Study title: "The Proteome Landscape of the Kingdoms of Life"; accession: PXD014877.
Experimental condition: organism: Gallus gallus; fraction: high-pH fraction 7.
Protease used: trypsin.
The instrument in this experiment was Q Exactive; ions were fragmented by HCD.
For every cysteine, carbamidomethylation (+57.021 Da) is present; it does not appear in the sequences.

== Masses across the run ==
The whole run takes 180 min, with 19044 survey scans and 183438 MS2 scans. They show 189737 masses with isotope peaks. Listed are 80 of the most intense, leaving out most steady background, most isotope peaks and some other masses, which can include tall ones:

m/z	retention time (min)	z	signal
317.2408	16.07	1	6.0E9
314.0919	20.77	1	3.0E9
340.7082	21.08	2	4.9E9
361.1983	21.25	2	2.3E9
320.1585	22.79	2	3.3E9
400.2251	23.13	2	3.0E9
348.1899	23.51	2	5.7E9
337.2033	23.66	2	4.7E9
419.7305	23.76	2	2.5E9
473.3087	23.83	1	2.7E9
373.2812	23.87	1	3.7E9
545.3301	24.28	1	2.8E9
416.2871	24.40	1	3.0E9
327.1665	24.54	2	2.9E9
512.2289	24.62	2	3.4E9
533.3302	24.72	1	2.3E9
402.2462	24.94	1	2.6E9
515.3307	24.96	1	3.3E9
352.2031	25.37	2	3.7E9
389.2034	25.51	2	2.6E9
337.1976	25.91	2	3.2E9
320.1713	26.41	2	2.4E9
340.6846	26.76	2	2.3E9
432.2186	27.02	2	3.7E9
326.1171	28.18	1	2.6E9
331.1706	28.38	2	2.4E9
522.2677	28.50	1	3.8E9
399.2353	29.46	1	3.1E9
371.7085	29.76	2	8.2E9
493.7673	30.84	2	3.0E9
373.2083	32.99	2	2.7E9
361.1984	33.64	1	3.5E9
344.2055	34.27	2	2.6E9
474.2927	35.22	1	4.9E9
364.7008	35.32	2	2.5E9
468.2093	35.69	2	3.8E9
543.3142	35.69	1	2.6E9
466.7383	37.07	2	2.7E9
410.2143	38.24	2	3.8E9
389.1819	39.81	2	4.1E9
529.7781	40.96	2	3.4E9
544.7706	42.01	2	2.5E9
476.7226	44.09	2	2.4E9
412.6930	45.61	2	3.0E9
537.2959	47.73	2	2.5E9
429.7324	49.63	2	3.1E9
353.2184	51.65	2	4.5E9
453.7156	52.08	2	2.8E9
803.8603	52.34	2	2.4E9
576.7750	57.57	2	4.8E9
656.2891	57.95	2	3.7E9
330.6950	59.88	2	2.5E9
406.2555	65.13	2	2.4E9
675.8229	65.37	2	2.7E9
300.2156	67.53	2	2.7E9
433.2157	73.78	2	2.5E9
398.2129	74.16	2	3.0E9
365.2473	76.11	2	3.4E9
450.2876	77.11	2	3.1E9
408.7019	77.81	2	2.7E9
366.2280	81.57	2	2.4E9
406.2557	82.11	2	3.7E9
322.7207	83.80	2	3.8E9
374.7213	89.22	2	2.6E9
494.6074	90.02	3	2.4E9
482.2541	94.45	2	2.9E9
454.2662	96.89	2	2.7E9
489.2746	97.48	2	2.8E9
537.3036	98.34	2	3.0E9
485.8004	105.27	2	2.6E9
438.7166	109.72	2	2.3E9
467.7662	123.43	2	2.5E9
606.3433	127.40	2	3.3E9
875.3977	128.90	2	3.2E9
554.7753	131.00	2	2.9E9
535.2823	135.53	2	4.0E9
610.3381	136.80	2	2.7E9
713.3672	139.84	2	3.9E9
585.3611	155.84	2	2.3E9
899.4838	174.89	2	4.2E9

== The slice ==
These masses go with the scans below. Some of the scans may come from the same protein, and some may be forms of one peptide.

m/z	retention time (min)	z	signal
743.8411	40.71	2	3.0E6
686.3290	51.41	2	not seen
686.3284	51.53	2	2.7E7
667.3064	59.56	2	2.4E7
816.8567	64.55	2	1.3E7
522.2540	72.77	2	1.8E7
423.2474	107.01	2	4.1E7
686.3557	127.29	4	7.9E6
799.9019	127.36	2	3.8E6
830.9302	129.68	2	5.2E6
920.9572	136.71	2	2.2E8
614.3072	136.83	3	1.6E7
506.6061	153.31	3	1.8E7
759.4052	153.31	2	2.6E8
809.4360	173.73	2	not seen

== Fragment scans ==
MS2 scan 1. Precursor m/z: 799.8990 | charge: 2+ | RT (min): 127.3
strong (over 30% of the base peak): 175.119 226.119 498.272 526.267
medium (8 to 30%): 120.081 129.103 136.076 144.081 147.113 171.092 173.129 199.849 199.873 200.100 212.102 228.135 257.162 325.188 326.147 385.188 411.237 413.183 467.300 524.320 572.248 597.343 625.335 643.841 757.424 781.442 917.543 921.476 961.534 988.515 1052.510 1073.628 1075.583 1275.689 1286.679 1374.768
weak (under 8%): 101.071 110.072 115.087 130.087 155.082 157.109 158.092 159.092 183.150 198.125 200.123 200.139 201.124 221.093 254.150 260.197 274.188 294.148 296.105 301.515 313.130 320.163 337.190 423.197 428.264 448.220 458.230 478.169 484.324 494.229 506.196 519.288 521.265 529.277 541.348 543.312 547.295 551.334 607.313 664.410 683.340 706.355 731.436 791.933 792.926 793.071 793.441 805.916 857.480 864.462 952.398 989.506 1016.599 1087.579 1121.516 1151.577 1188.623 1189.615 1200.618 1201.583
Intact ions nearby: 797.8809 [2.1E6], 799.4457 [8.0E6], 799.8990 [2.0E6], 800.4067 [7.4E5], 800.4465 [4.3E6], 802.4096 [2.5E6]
Ions assigned: 147.113 is y1 +K; 294.148 is y2 +M[+15.9949]; 423.197 is y3 +E; 494.229 is y4 +A; 607.313 is y5 +L; 864.462 is y8 +SGL; 921.476 is y9 +G; 1052.510 is y10 +M; 1151.577 is y11 +V; 221.093 is b2 +YG; 320.163 is b3 +V; 448.220 is b4 +Q; 547.295 is b5 +V; 129.103 is y1-H2O; 130.087 is y1-NH3; 543.312 is y5-CH4SO; 857.480 is y9-CH4SO; 988.515 is y10-CH4SO; 529.277 is b5-H2O; 1087.579 is b11-H2O; 101.071 is immonium Q; 136.076 is immonium Y
Best match: YGVQVMGSGLLAEM[+15.9949]K
Probability correct: 0.90
Source protein: Capping protein regulator and myosin 1 linker 1 (CARMIL1, A0A1D5PTP4)

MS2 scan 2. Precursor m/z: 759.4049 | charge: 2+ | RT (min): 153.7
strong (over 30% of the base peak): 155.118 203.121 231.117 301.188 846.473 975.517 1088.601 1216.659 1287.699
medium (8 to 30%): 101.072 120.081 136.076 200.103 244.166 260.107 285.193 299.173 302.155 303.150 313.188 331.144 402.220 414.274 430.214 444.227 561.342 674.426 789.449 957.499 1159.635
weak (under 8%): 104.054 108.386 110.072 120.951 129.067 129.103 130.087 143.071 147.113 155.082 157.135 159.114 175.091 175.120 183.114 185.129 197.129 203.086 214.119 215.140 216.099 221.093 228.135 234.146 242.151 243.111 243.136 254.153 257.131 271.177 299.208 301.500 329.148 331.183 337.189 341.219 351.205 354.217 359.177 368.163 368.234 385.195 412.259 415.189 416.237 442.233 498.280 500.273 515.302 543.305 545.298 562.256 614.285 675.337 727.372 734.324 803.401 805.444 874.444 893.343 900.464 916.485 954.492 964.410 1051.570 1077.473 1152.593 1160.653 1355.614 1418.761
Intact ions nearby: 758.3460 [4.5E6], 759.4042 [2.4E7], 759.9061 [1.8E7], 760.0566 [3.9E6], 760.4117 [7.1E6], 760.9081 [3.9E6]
Ions assigned: 147.113 is y1 +K; 244.166 is y2 +P; 301.188 is y3 +G; 414.274 is y4 +I; 561.342 is y5 +F; 674.426 is y6 +L; 789.449 is y7 +D; 846.473 is y8 +G; 975.517 is y9 +E; 1088.601 is y10 +L; 1159.635 is y11 +A; 1216.659 is y12 +G; 1287.699 is y13 +A; 231.117 is b2 +VM; 302.155 is b3 +A; 359.177 is b4 +G; 430.214 is b5 +A; 543.305 is b6 +L; 129.103 is y1-H2O; 130.087 is y1-NH3; 957.499 is y9-H2O; 203.121 is a2; 331.183 is a4; 402.220 is a5; 515.302 is a6; 101.072 is int AG-CO; 129.067 is int AG; 155.082 is int GP; 157.135 is int AL-CO; 175.091 is int MA-CO; 185.129 is int AL; 200.103 is int AGA; 203.086 is int MA; 215.140 is int LE-CO; 242.151 is int GAL; 243.136 is int LE; 260.107 is int MAG; 313.188 is int AGAL; 331.144 is int MAGA; 104.054 is immonium M; 120.081 is immonium F
Best match: VMAGALEGDLFIGPK
Probability correct: 0.50
Could also be: VMAGALEGDIFIGPK (prob. 0.50)
These differ only by I and L, which have the same mass.
Source protein: ARP1 actin-related A, centractin alpha (ACTR1A, A0A8V0Z7A0) (or a close relative)

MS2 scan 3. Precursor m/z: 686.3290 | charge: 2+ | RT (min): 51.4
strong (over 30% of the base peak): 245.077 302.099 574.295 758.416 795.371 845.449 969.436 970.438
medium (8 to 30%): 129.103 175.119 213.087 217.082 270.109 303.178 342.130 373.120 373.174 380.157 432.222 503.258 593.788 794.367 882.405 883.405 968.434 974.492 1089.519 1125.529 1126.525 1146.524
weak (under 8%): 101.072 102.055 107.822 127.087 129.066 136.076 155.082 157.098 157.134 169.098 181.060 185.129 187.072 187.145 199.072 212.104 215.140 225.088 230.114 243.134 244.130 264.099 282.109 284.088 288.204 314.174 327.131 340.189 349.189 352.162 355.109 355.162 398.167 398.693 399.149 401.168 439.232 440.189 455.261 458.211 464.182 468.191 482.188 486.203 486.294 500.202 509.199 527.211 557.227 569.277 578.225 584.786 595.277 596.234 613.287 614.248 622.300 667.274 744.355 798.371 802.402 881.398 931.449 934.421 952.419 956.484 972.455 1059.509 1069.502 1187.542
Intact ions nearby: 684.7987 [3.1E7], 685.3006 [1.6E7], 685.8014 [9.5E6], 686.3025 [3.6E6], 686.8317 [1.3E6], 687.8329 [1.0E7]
Ions assigned: 175.119 is y1 +R; 303.178 is y2 +Q; 432.222 is y3 +E; 503.258 is y4 +A; 574.295 is y5 +A; 758.416 is y7 +AI; 845.449 is y8 +S; 974.492 is y9 +E; 1089.519 is y10 +D; 593.788 is y11(2+) +P; 622.300 is y12(2+) +G; 129.066 is b2 +AG; 398.167 is b5 +GPD; 527.211 is b6 +E; 614.248 is b7 +S; 798.371 is b9 +AI; 956.484 is y9-H2O; 584.786 is y11-H2O(2+); 380.157 is b5-H2O; 509.199 is b6-H2O; 596.234 is b7-H2O; 667.274 is b8-H2O; 101.072 is a2; 212.104 is int GGP; 270.109 is int GPD; 327.131 is int GGPD; 342.130 is int PDE; 399.149 is int GPDE; 500.202 is int PDESA; 613.287 is int PDESAI; 102.055 is immonium E
Best match: AGGPDESAIAAEQR
Probability correct: 0.99
Source protein: DNA helicase (A0A8V0X2U4)
Likely also present: DEGVSSPEETYR/2 at m/z 684.80, with 245.077 is b2; 302.099 is b3; 401.168 is b4; 439.232 is y3; 794.367 is y6; 881.398 is y7; 968.434 is y8

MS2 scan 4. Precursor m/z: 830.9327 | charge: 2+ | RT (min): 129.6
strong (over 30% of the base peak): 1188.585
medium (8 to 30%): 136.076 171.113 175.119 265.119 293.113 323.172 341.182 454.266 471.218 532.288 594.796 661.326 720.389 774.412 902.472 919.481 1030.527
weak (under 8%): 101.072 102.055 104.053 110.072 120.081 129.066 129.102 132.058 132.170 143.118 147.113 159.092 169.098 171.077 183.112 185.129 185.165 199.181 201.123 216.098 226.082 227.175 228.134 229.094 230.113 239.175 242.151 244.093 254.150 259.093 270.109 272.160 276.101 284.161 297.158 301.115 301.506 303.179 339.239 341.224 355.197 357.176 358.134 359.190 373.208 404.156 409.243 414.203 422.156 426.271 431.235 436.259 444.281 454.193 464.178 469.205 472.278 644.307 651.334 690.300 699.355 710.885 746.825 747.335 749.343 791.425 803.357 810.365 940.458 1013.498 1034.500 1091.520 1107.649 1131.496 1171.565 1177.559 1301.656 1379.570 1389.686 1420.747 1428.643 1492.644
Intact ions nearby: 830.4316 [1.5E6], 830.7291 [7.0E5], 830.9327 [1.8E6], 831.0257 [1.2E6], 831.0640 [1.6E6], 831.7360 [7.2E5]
Ions assigned: 175.119 is y1 +R; 720.389 is y6; 791.425 is y7 +A; 919.481 is y8 +Q; 1034.500 is y9 +D; 1091.520 is y10 +G; 1188.585 is y11 +P; 594.796 is y11(2+); 1301.656 is y12 +L; 651.334 is y12(2+); 171.113 is b2 +AV; 272.160 is b3 +T; 359.190 is b4 +S; 472.278 is b5 +L; 940.458 is b10; 774.412 is y7-NH3; 902.472 is y8-NH3; 1171.565 is y11-NH3; 254.150 is b3-H2O; 341.182 is b4-H2O; 454.266 is b5-H2O; 143.118 is a2; 444.281 is a5; 169.098 is int AP; 183.112 is int VT-H2O; 201.123 is int VT; 216.098 is int DQ-CO; 244.093 is int DQ; 270.109 is int PGD; 297.158 is int QAP; 301.115 is int GDQ; 355.197 is int SLPG; 469.205 is int PGDQA; 101.072 is immonium Q; 104.053 is immonium M; 120.081 is immonium F
Best match: AVTSLPGDQAPVFMAR at M+1
Probability correct: 0.99
Source protein: AP-4 complex subunit mu-1 (AP4M1, A0A8V0X5C3)

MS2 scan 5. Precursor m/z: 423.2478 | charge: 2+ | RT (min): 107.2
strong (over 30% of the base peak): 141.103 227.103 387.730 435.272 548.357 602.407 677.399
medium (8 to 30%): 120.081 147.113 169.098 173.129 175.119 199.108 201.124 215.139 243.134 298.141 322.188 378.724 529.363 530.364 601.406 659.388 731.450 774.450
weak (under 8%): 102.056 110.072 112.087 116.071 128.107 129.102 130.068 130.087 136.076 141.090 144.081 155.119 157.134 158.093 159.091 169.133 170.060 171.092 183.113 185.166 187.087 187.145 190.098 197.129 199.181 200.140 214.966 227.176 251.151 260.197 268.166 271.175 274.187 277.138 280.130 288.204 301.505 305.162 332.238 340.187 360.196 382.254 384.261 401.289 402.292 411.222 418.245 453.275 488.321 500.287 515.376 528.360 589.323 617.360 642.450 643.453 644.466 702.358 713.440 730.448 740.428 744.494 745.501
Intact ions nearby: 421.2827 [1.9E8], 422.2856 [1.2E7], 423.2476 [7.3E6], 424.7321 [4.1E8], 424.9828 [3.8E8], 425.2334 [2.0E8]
Ions assigned: 175.119 is y1 +R; 322.188 is y2 +F; 435.272 is y3 +L; 548.357 is y4 +L; 677.399 is y5 +E; 774.450 is y6 +P; 387.730 is y6(2+); 169.098 is b2 +AP; 298.141 is b3 +E; 411.222 is b4 +L; 158.093 is y1-NH3; 305.162 is y2-NH3; 418.245 is y3-NH3; 659.388 is y5-H2O; 378.724 is y6-H2O(2+); 280.130 is b3-H2O; 141.103 is a2; 199.108 is int PE-CO; 199.181 is int LL-CO; 215.139 is int EL-CO; 227.103 is int PE; 227.176 is int LL; 243.134 is int EL; 340.187 is int PEL; 453.275 is int PELL; 102.056 is immonium E; 112.087 is immonium R-NH3; 120.081 is immonium F
Best match: APELLFR
Probability correct: 0.90
Source protein: ARP1 actin-related A, centractin alpha (ACTR1A, A0A8V0Z7A0)

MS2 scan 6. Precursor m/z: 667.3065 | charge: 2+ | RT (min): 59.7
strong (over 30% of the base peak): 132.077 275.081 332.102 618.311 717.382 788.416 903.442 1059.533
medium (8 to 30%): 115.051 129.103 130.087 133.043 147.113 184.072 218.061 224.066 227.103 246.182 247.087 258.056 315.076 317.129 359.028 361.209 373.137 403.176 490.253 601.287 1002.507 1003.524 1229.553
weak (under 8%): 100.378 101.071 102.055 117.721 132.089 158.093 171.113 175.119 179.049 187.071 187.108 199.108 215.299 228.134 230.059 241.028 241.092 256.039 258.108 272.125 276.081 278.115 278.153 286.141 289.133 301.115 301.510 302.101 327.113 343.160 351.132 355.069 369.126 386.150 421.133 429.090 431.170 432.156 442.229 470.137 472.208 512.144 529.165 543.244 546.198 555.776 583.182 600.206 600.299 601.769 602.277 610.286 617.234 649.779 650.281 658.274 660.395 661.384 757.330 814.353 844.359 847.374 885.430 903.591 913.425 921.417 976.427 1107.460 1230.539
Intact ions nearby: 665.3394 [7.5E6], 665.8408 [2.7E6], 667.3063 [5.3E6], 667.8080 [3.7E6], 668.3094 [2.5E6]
Ions assigned: 147.113 is y1 +K; 246.182 is y2 +V; 361.209 is y3 +D; 490.253 is y4 +E; 618.311 is y5 +Q; 717.382 is y6 +V; 788.416 is y7 +A; 903.442 is y8 +D; 1002.507 is y9 +V; 1059.533 is y10 +G; 610.286 is y11(2+) +C; 275.081 is b2 +NC; 332.102 is b3 +G; 431.170 is b4 +V; 546.198 is b5 +D; 617.234 is b6 +A; 844.359 is b8 +VQ; 129.103 is y1-H2O; 130.087 is y1-NH3; 600.299 is y5-H2O; 601.287 is y5-NH3; 885.430 is y8-H2O; 601.769 is y11-NH3(2+); 258.056 is b2-NH3; 315.076 is b3-NH3; 600.206 is b6-NH3; 247.087 is a2; 403.176 is a4; 171.113 is int AV; 187.071 is int DA; 218.061 is int CG; 228.134 is int VQ; 258.108 is int QE; 272.125 is int GVD; 286.141 is int VDA; 317.129 is int CGV; 343.160 is int GVDA; 373.137 is int QED; 432.156 is int CGVD; 101.071 is immonium Q; 102.055 is immonium E; 133.043 is immonium C(cam)
Best match: NCGVDAVQEDVK
Probability correct: 0.99
Source protein: Capping protein regulator and myosin 1 linker 1 (CARMIL1, A0A1D5PTP4)

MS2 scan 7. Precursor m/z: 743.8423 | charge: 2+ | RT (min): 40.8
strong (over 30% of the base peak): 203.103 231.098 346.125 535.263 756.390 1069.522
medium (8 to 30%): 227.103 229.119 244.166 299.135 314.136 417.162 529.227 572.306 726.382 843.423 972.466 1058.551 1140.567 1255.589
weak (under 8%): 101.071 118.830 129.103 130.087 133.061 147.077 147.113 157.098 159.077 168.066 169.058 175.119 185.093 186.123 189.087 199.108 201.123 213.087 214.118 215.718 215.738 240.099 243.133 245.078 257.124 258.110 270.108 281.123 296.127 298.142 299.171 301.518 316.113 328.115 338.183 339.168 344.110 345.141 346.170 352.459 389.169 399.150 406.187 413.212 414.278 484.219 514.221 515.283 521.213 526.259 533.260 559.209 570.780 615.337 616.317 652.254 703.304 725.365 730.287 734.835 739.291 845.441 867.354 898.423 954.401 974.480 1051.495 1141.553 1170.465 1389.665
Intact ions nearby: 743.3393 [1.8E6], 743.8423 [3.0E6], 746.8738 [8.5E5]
Ions assigned: 147.113 is y1 +K; 244.166 is y2 +P; 515.283 is y5 +PSS; 572.306 is y6 +G; 756.390 is y8 +PS; 843.423 is y9 +S; 972.466 is y10 +E; 1069.522 is y11 +P; 535.263 is y11(2+); 1140.567 is y12 +A; 570.780 is y12(2+); 1255.589 is y13 +D; 231.098 is b2 +TE; 346.125 is b3 +D; 417.162 is b4 +A; 514.221 is b5 +P; 730.287 is b7 +ES; 129.103 is y1-H2O; 130.087 is y1-NH3; 413.212 is y9-H2O(2+); 526.259 is y11-H2O(2+); 213.087 is b2-H2O; 328.115 is b3-H2O; 399.150 is b4-H2O; 203.103 is a2; 389.169 is a4; 734.835 is parent-NH3(2+); 157.098 is int SP-CO; 185.093 is int SP; 199.108 is int PE-CO; 227.103 is int PE; 245.078 is int ED; 296.127 is int PES-H2O; 298.142 is int APE; 314.136 is int PES; 316.113 is int EDA; 339.168 is int PSGP
Best match: TEDAPESPSGPSSPK at M+1
Probability correct: 0.99
Source protein: Capping protein regulator and myosin 1 linker 1 (CARMIL1, A0A1D5PTP4)

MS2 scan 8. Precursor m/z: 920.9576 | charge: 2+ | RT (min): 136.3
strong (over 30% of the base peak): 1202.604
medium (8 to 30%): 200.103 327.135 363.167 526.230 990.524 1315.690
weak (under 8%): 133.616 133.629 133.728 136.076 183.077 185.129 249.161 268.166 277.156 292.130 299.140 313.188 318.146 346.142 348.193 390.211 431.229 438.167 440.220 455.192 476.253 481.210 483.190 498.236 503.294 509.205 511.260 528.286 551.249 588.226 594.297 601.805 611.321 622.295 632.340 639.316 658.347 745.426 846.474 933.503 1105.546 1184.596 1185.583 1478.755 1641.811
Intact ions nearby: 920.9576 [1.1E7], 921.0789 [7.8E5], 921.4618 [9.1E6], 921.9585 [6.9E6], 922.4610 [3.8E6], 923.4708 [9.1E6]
Ions assigned: 390.211 is y4; 503.294 is y5 +I; 632.340 is y6 +E; 745.426 is y7 +I; 846.474 is y8 +T; 933.503 is y9 +S; 990.524 is y10 +G; 1105.546 is y11 +D; 1202.604 is y12 +P; 601.805 is y12(2+); 1315.690 is y13 +L; 658.347 is y13(2+); 1478.755 is y14 +Y; 1641.811 is y15 +Y; 200.103 is b2 +AQ; 363.167 is b3 +Y; 526.230 is b4 +Y; 639.316 is b5 +L; 1184.596 is y12-H2O; 1185.583 is y12-NH3; 183.077 is b2-NH3; 346.142 is b3-NH3; 509.205 is b4-NH3; 622.295 is b5-NH3; 498.236 is a4; 611.321 is a5; 249.161 is int YL-CO; 277.156 is int YL; 292.130 is int QY; 299.140 is int YY-CO; 327.135 is int YY; 440.220 is int YYL; 455.192 is int QYY; 136.076 is immonium Y
Best match: AQYYLPDGSTIEIGSAR
Probability correct: 0.99
Source protein: ARP1 actin-related A, centractin alpha (ACTR1A, A0A8V0Z7A0)

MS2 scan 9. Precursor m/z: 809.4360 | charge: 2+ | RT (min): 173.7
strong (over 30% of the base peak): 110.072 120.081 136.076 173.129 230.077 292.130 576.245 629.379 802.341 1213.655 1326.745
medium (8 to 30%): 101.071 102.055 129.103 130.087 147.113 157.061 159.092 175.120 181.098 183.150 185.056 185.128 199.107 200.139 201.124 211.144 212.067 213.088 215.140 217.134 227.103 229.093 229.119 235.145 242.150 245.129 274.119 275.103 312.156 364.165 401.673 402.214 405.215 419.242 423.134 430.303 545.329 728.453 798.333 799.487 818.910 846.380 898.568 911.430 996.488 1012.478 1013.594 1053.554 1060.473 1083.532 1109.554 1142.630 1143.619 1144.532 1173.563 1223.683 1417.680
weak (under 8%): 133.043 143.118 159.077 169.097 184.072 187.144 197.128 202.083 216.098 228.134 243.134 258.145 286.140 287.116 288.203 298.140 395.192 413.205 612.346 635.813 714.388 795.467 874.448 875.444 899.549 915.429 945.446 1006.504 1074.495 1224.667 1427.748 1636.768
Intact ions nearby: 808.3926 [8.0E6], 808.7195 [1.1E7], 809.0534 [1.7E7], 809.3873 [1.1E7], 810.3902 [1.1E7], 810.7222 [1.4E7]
Ions assigned: 175.120 is y1 +R; 419.242 is y3 +PF; 629.379 is y5 +PL; 728.453 is y6 +V; 799.487 is y7 +A; 898.568 is y8 +V; 1013.594 is y9 +D; 1142.630 is y10 +E; 1213.655 is y11 +A; 1326.745 is y12 +L; 292.130 is b2 +YQ; 405.215 is b3 +L; 402.214 is y3-NH3; 612.346 is y5-NH3; 274.119 is b2-H2O; 275.103 is b2-NH3; 286.140 is int DVA; 101.071 is immonium Q; 102.055 is immonium E; 120.081 is immonium F; 136.076 is immonium Y
Best match: YQLAEDVAVPLPFR
Probability correct: 0.99
Source protein: AP-4 complex subunit mu-1 (AP4M1, A0A8V0X5C3)

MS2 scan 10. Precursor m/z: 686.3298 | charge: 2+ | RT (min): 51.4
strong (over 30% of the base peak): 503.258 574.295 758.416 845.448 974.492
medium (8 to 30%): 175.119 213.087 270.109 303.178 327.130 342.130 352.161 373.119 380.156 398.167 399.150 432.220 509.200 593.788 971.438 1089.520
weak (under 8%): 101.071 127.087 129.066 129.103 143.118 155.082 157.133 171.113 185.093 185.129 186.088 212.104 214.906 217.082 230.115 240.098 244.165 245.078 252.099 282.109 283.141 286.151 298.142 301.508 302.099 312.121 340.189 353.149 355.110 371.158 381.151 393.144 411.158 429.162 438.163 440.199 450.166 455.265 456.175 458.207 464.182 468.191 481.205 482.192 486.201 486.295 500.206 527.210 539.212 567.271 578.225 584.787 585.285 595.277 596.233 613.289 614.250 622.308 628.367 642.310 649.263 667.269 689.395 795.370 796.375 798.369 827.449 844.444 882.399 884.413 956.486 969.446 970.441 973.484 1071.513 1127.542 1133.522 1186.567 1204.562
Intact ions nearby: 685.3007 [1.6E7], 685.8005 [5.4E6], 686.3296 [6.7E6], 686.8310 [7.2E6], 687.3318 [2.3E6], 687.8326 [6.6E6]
Same precursor as scan 3 and at about the same time. The peaks in common include scan 3's y3, y4, y5, y7, y8, y9, y10 and y11(2+).
Ions assigned: 175.119 is y1 +R; 303.178 is y2 +Q; 432.220 is y3 +E; 503.258 is y4 +A; 574.295 is y5 +A; 758.416 is y7 +AI; 845.448 is y8 +S; 974.492 is y9 +E; 1089.520 is y10 +D; 1186.567 is y11 +P; 593.788 is y11(2+); 129.066 is b2 +AG; 186.088 is b3 +G; 283.141 is b4 +P; 398.167 is b5 +D; 527.210 is b6 +E; 798.369 is b9 +SAI; 286.151 is y2-NH3; 956.486 is y9-H2O; 1071.513 is y10-H2O; 584.787 is y11-H2O(2+); 613.289 is y12-H2O(2+); 380.156 is b5-H2O; 509.200 is b6-H2O; 596.233 is b7-H2O; 667.269 is b8-H2O; 101.071 is a2; 127.087 is int GP-CO; 155.082 is int GP; 157.133 is int AI-CO; 185.093 is int PD-CO; 185.129 is int AI; 212.104 is int GGP; 213.087 is int PD; 217.082 is int ES; 245.078 is int DE; 270.109 is int GPD; 327.130 is int GGPD; 342.130 is int PDE; 399.150 is int GPDE; 429.162 is int PDES; 585.285 is y11-H2O(2+) 13C
Best match: AGGPDESAIAAEQR
Probability correct: 0.99
Source protein: DNA helicase (A0A8V0X2U4)

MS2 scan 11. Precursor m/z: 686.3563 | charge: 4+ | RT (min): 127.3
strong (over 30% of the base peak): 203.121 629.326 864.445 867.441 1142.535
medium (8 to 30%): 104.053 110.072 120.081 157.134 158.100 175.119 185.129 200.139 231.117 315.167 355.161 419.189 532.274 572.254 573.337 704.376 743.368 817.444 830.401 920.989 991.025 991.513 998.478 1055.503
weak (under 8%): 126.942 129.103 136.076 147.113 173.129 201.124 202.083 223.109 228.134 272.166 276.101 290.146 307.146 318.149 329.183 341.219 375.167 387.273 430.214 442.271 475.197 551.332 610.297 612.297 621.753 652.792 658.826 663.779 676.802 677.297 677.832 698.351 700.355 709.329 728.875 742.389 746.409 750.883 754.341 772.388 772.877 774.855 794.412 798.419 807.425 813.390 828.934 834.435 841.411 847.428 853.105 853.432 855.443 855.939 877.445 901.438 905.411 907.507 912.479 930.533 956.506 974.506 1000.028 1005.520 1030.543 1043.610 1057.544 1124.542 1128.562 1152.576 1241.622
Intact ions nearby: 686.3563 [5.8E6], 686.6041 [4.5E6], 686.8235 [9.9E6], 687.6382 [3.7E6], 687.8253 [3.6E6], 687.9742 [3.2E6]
Ions assigned: 175.119 is y1 +R; 290.146 is y2 +D; 419.189 is y3 +E; 532.274 is y4 +L; 629.326 is y5 +P; 315.167 is y5(2+); 743.368 is y6 +N; 830.401 is y7 +S; 901.438 is y8 +A; 1128.562 is y10 +NL; 974.506 is y18(2+); 853.105 is y24(3+); 185.129 is b2 +LA; 794.412 is b8; 1005.520 is b10 +PN; 700.355 is b14(2+); 750.883 is b15(2+) +T; 807.425 is b16(2+) +I; 864.445 is b17(2+) +N; 920.989 is b18(2+) +L; 956.506 is b19(2+) +A; 1000.028 is b20(2+) +S; 612.297 is y5-NH3; 798.419 is b16-H2O(2+); 855.443 is b17-H2O(2+); 855.939 is b17-NH3(2+); 912.479 is b18-NH3(2+); 991.025 is b20-H2O(2+); 991.513 is b20-NH3(2+); 157.134 is a2; 329.183 is int TIN; 341.219 is int INL; 110.072 is immonium H
Best match: LASALSHNPNSGLHTINLASNPLEDR at M+1
Probability correct: 0.99
Source protein: Capping protein regulator and myosin 1 linker 1 (CARMIL1, A0A1D5PTP4)

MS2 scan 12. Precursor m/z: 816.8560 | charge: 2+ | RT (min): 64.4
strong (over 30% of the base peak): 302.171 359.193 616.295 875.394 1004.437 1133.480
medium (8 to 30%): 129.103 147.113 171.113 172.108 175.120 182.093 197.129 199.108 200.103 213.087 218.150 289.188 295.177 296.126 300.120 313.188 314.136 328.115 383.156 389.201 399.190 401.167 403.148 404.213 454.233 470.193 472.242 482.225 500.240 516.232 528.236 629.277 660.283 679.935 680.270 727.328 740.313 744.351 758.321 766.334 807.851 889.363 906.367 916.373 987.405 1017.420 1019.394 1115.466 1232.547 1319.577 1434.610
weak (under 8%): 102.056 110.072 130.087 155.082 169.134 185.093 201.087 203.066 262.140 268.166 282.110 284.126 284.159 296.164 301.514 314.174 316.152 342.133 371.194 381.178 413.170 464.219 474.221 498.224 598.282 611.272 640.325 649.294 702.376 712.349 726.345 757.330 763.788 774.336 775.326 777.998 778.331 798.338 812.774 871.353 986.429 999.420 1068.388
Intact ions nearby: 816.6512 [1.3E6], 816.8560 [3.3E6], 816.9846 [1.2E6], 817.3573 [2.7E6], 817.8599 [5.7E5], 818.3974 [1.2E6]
Ions assigned: 147.113 is y1 +K; 218.150 is y2 +A; 289.188 is y3 +A; 404.213 is y4 +D; 616.295 is y6 +PD; 744.351 is y7 +Q; 875.394 is y8 +M; 1004.437 is y9 +E; 1133.480 is y10 +E; 1232.547 is y11 +V; 1319.577 is y12 +S; 1434.610 is y13 +D; 766.334 is y14(2+) +P; 199.108 is b2 +TP; 314.136 is b3 +D; 401.167 is b4 +S; 500.240 is b5 +V; 629.277 is b6 +E; 758.321 is b7 +E; 889.363 is b8 +M; 1017.420 is b9 +Q; 129.103 is y1-H2O; 130.087 is y1-NH3; 598.282 is y6-H2O; 726.345 is y7-H2O; 727.328 is y7-NH3; 986.429 is y9-H2O; 987.405 is y9-NH3; 1115.466 is y10-H2O; 757.330 is y14-H2O(2+); 296.126 is b3-H2O; 383.156 is b4-H2O; 482.225 is b5-H2O; 611.272 is b6-H2O; 740.313 is b7-H2O; 871.353 is b8-H2O; 999.420 is b9-H2O; 171.113 is a2; 472.242 is a5; 807.851 is parent-H2O(2+); 185.093 is int PD-CO; 203.066 is int DS; 213.087 is int PD; 282.110 is int PDS-H2O; 300.120 is int PDS; 316.152 is int SVE; 328.115 is int PDD; 399.190 is int PDSV; 102.056 is immonium E
Best match: TPDSVEEMQPDDAAK
Probability correct: 0.99
Source protein: Capping protein regulator and myosin 1 linker 1 (CARMIL1, A0A1D5PTP4)

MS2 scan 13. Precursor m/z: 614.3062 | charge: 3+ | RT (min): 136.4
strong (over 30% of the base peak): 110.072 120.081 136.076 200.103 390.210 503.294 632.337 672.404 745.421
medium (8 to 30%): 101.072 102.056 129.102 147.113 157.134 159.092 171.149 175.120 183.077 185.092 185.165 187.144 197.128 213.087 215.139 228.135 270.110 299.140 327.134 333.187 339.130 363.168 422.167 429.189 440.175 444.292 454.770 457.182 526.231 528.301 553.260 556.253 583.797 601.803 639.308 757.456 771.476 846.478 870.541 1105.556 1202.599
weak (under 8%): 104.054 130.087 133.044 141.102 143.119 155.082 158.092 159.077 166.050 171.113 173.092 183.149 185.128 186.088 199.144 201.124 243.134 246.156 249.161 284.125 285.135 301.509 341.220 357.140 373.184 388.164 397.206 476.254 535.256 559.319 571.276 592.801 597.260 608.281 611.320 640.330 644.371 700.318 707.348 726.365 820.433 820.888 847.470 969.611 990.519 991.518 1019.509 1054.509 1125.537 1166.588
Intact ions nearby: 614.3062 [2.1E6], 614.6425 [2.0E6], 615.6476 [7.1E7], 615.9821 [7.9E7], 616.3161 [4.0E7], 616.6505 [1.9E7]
The same neutral mass as scan 8, in a different charge state and at about the same time. Recurring here: scan 8's y5, y6, y7, y8, y10, y11, y12 and y12(2+).
Ions assigned: 175.120 is y1 +R; 246.156 is y2 +A; 333.187 is y3 +S; 390.210 is y4 +G; 503.294 is y5 +I; 632.337 is y6 +E; 745.421 is y7 +I; 846.478 is y8 +T; 990.519 is y10 +GS; 1105.556 is y11 +D; 1202.599 is y12 +P; 601.803 is y12(2+); 200.103 is b2 +AQ; 363.168 is b3 +Y; 526.231 is b4 +Y; 639.308 is b5 +L; 158.092 is y1-NH3; 373.184 is y4-NH3; 592.801 is y12-H2O(2+); 183.077 is b2-NH3; 611.320 is a5; 143.119 is int IG-CO; 159.077 is int SA; 171.113 is int IG; 185.092 is int PD-CO; 187.144 is int TI-CO; 197.128 is int TI-H2O; 213.087 is int PD; 215.139 is int TI; 243.134 is int IE; 270.110 is int PDG; 299.140 is int YY-CO; 327.134 is int YY; 357.140 is int PDGS; 571.276 is int PDGSTI; 101.072 is immonium Q; 102.056 is immonium E; 136.076 is immonium Y
Best match: AQYYLPDGSTIEIGSAR
Probability correct: 0.99
Source protein: ARP1 actin-related A, centractin alpha (ACTR1A, A0A8V0Z7A0)

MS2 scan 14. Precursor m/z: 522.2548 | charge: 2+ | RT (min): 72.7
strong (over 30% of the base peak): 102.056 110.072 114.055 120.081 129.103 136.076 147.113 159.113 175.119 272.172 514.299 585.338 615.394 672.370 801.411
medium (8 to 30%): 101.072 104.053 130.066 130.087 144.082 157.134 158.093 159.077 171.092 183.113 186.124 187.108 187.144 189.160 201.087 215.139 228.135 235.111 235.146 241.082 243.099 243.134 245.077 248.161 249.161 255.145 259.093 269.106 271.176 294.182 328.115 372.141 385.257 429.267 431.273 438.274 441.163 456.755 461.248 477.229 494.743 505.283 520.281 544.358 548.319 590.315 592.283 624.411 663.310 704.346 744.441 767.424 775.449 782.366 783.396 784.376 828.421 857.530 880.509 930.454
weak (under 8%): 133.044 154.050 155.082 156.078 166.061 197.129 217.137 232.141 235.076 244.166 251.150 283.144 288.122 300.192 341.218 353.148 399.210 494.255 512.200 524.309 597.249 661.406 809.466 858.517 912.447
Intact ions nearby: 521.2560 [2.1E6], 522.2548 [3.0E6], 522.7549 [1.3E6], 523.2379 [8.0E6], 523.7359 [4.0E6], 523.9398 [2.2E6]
Ions assigned: 175.119 is y1 +R; 272.172 is y2 +P; 385.257 is y3 +L; 514.299 is y4 +E; 585.338 is y5 +A; 672.370 is y6 +S; 801.411 is y7 +E; 930.454 is y8 +E; 114.055 is b1 +[+42.0106]-A; 243.099 is b2 +E; 372.141 is b3 +E; 158.093 is y1-NH3; 255.145 is y2-NH3; 783.396 is y7-H2O; 912.447 is y8-H2O; 441.163 is b4-H2O; 512.200 is b5-H2O; 288.122 is int ESA; 102.056 is immonium E
Best match: [+42.0106]-AEESAELPR
Probability correct: 0.99
Source protein: Capping protein regulator and myosin 1 linker 1 (CARMIL1, A0A1D5PTP4)

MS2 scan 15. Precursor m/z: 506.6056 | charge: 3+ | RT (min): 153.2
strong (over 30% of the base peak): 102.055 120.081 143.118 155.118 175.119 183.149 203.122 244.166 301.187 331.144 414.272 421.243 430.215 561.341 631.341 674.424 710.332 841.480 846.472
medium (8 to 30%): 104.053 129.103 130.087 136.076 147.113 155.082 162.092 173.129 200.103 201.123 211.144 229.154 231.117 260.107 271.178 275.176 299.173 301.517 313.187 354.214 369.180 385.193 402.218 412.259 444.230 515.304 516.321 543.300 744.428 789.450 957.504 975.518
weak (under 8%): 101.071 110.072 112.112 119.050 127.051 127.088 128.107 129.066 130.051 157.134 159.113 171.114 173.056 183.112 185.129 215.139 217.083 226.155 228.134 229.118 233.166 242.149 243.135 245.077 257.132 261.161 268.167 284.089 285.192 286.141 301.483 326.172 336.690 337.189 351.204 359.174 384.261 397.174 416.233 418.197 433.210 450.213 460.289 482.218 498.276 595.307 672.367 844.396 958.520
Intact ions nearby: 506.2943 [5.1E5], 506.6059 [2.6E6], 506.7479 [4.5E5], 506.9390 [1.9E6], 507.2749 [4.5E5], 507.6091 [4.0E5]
Ions assigned: 147.113 is y1 +K; 244.166 is y2 +P; 301.187 is y3 +G; 414.272 is y4 +I; 561.341 is y5 +F; 674.424 is y6 +L; 789.450 is y7 +D; 846.472 is y8 +G; 975.518 is y9 +E; 231.117 is b2 +VM; 359.174 is b4 +AG; 430.215 is b5 +A; 543.300 is b6 +L; 844.396 is b9 +EGD; 129.103 is y1-H2O; 130.087 is y1-NH3; 226.155 is y2-H2O; 957.504 is y9-H2O; 203.122 is a2; 402.218 is a5; 515.304 is a6; 200.103 is int AGA; 242.149 is int GAL; 260.107 is int MAG; 268.167 is int IGP; 286.141 is int GDL; 313.187 is int AGAL; 331.144 is int MAGA; 433.210 is int GDLF; 102.055 is immonium E; 104.053 is immonium M; 120.081 is immonium F
Best match: VMAGALEGDLFIGPK
Probability correct: 0.50
Could also be: VMAGALEGDIFIGPK (prob. 0.50)
These differ only by I and L, which have the same mass.
Source protein: ARP1 actin-related A, centractin alpha (ACTR1A, A0A8V0Z7A0) (or a close relative)

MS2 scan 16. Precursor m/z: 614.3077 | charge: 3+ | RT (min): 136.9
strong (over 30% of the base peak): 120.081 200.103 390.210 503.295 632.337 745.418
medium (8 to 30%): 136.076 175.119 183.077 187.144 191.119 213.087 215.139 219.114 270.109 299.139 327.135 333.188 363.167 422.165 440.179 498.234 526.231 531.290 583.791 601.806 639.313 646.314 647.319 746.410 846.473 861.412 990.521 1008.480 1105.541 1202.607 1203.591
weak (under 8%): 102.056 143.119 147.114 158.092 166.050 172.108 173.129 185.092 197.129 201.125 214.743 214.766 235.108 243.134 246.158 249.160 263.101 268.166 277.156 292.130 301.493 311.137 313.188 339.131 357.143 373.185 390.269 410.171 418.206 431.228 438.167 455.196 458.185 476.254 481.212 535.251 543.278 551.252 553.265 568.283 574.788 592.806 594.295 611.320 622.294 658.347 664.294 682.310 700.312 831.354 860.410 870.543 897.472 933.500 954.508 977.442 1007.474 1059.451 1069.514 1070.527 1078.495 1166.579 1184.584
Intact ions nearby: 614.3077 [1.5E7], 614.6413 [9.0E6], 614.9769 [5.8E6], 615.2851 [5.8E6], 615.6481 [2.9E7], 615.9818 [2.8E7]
Same neutral mass as scan 8, in a different charge state. Shared peaks include scan 8's y7, y8, y9, y10, y11, y12, y12(2+) and y13(2+).
Ions assigned: 175.119 is y1 +R; 246.158 is y2 +A; 333.188 is y3 +S; 390.210 is y4 +G; 503.295 is y5 +I; 632.337 is y6 +E; 745.418 is y7 +I; 846.473 is y8 +T; 933.500 is y9 +S; 990.521 is y10 +G; 1105.541 is y11 +D; 1202.607 is y12 +P; 601.806 is y12(2+); 658.347 is y13(2+) +L; 200.103 is b2 +AQ; 363.167 is b3 +Y; 526.231 is b4 +Y; 639.313 is b5 +L; 158.092 is y1-NH3; 373.185 is y4-NH3; 1184.584 is y12-H2O; 592.806 is y12-H2O(2+); 183.077 is b2-NH3; 622.294 is b5-NH3; 977.442 is b9-H2O; 1078.495 is b10-H2O; 172.108 is a2; 498.234 is a4; 611.320 is a5; 185.092 is int PD-CO; 187.144 is int TI-CO; 197.129 is int TI-H2O; 213.087 is int PD; 215.139 is int TI; 243.134 is int IE; 249.160 is int YL-CO; 270.109 is int PDG; 277.156 is int YL; 292.130 is int QY; 299.139 is int YY-CO; 327.135 is int YY; 357.143 is int PDGS; 455.196 is int QYY; 102.056 is immonium E; 136.076 is immonium Y
Best match: AQYYLPDGSTIEIGSAR
Probability correct: 0.99
Source protein: ARP1 actin-related A, centractin alpha (ACTR1A, A0A8V0Z7A0)

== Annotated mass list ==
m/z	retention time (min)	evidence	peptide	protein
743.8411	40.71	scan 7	TEDAPESPSGPSSPK at M+1	CARMIL1
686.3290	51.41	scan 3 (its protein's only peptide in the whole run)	AGGPDESAIAAEQR	DNA helicase (A0A8V0X2U4) (rests on one peptide)
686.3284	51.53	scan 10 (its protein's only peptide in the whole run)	AGGPDESAIAAEQR	DNA helicase (A0A8V0X2U4) (rests on one peptide)
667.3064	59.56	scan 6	NCGVDAVQEDVK	CARMIL1
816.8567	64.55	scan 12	TPDSVEEMQPDDAAK	CARMIL1
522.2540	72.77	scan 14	[+42.0106]-AEESAELPR	CARMIL1
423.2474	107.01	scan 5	APELLFR	ACTR1A
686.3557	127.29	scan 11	LASALSHNPNSGLHTINLASNPLEDR at M+1	CARMIL1
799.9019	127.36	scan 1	YGVQVMGSGLLAEM[+15.9949]K	CARMIL1
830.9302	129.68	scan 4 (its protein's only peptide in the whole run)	AVTSLPGDQAPVFMAR at M+1	AP4M1 (rests on one peptide)
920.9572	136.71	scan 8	AQYYLPDGSTIEIGSAR	ACTR1A
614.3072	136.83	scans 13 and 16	AQYYLPDGSTIEIGSAR	ACTR1A
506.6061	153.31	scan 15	VMAGALEGDLFIGPK (I or L uncertain)	ACTR1A (or a close relative)
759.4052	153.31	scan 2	VMAGALEGDLFIGPK (I or L uncertain)	ACTR1A (or a close relative)
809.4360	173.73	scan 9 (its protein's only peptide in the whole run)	YQLAEDVAVPLPFR	AP4M1 (rests on one peptide)

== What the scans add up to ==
- Scans 1, 6, 7, 11, 12 and 14: 6 peptides of Capping protein regulator and myosin 1 linker 1 (CARMIL1, A0A1D5PTP4). These scans cover residues 2-10, 266-291, 707-718, 1126-1140, 1156-1170 and 1286-1300 of its 1425 residues.
- Scans 2, 5, 8, 13, 15 and 16: 3 peptides of ARP1 actin-related A, centractin alpha (ACTR1A, A0A8V0Z7A0). These scans cover residues 49-63, 241-257 and 260-266 of its 378 residues. 1 of the peptides could also come from a close relative.
- Scans 4 and 9: 2 peptides of AP-4 complex subunit mu-1 (AP4M1, A0A8V0X5C3). These scans cover residues 35-50 and 282-295 of its 441 residues.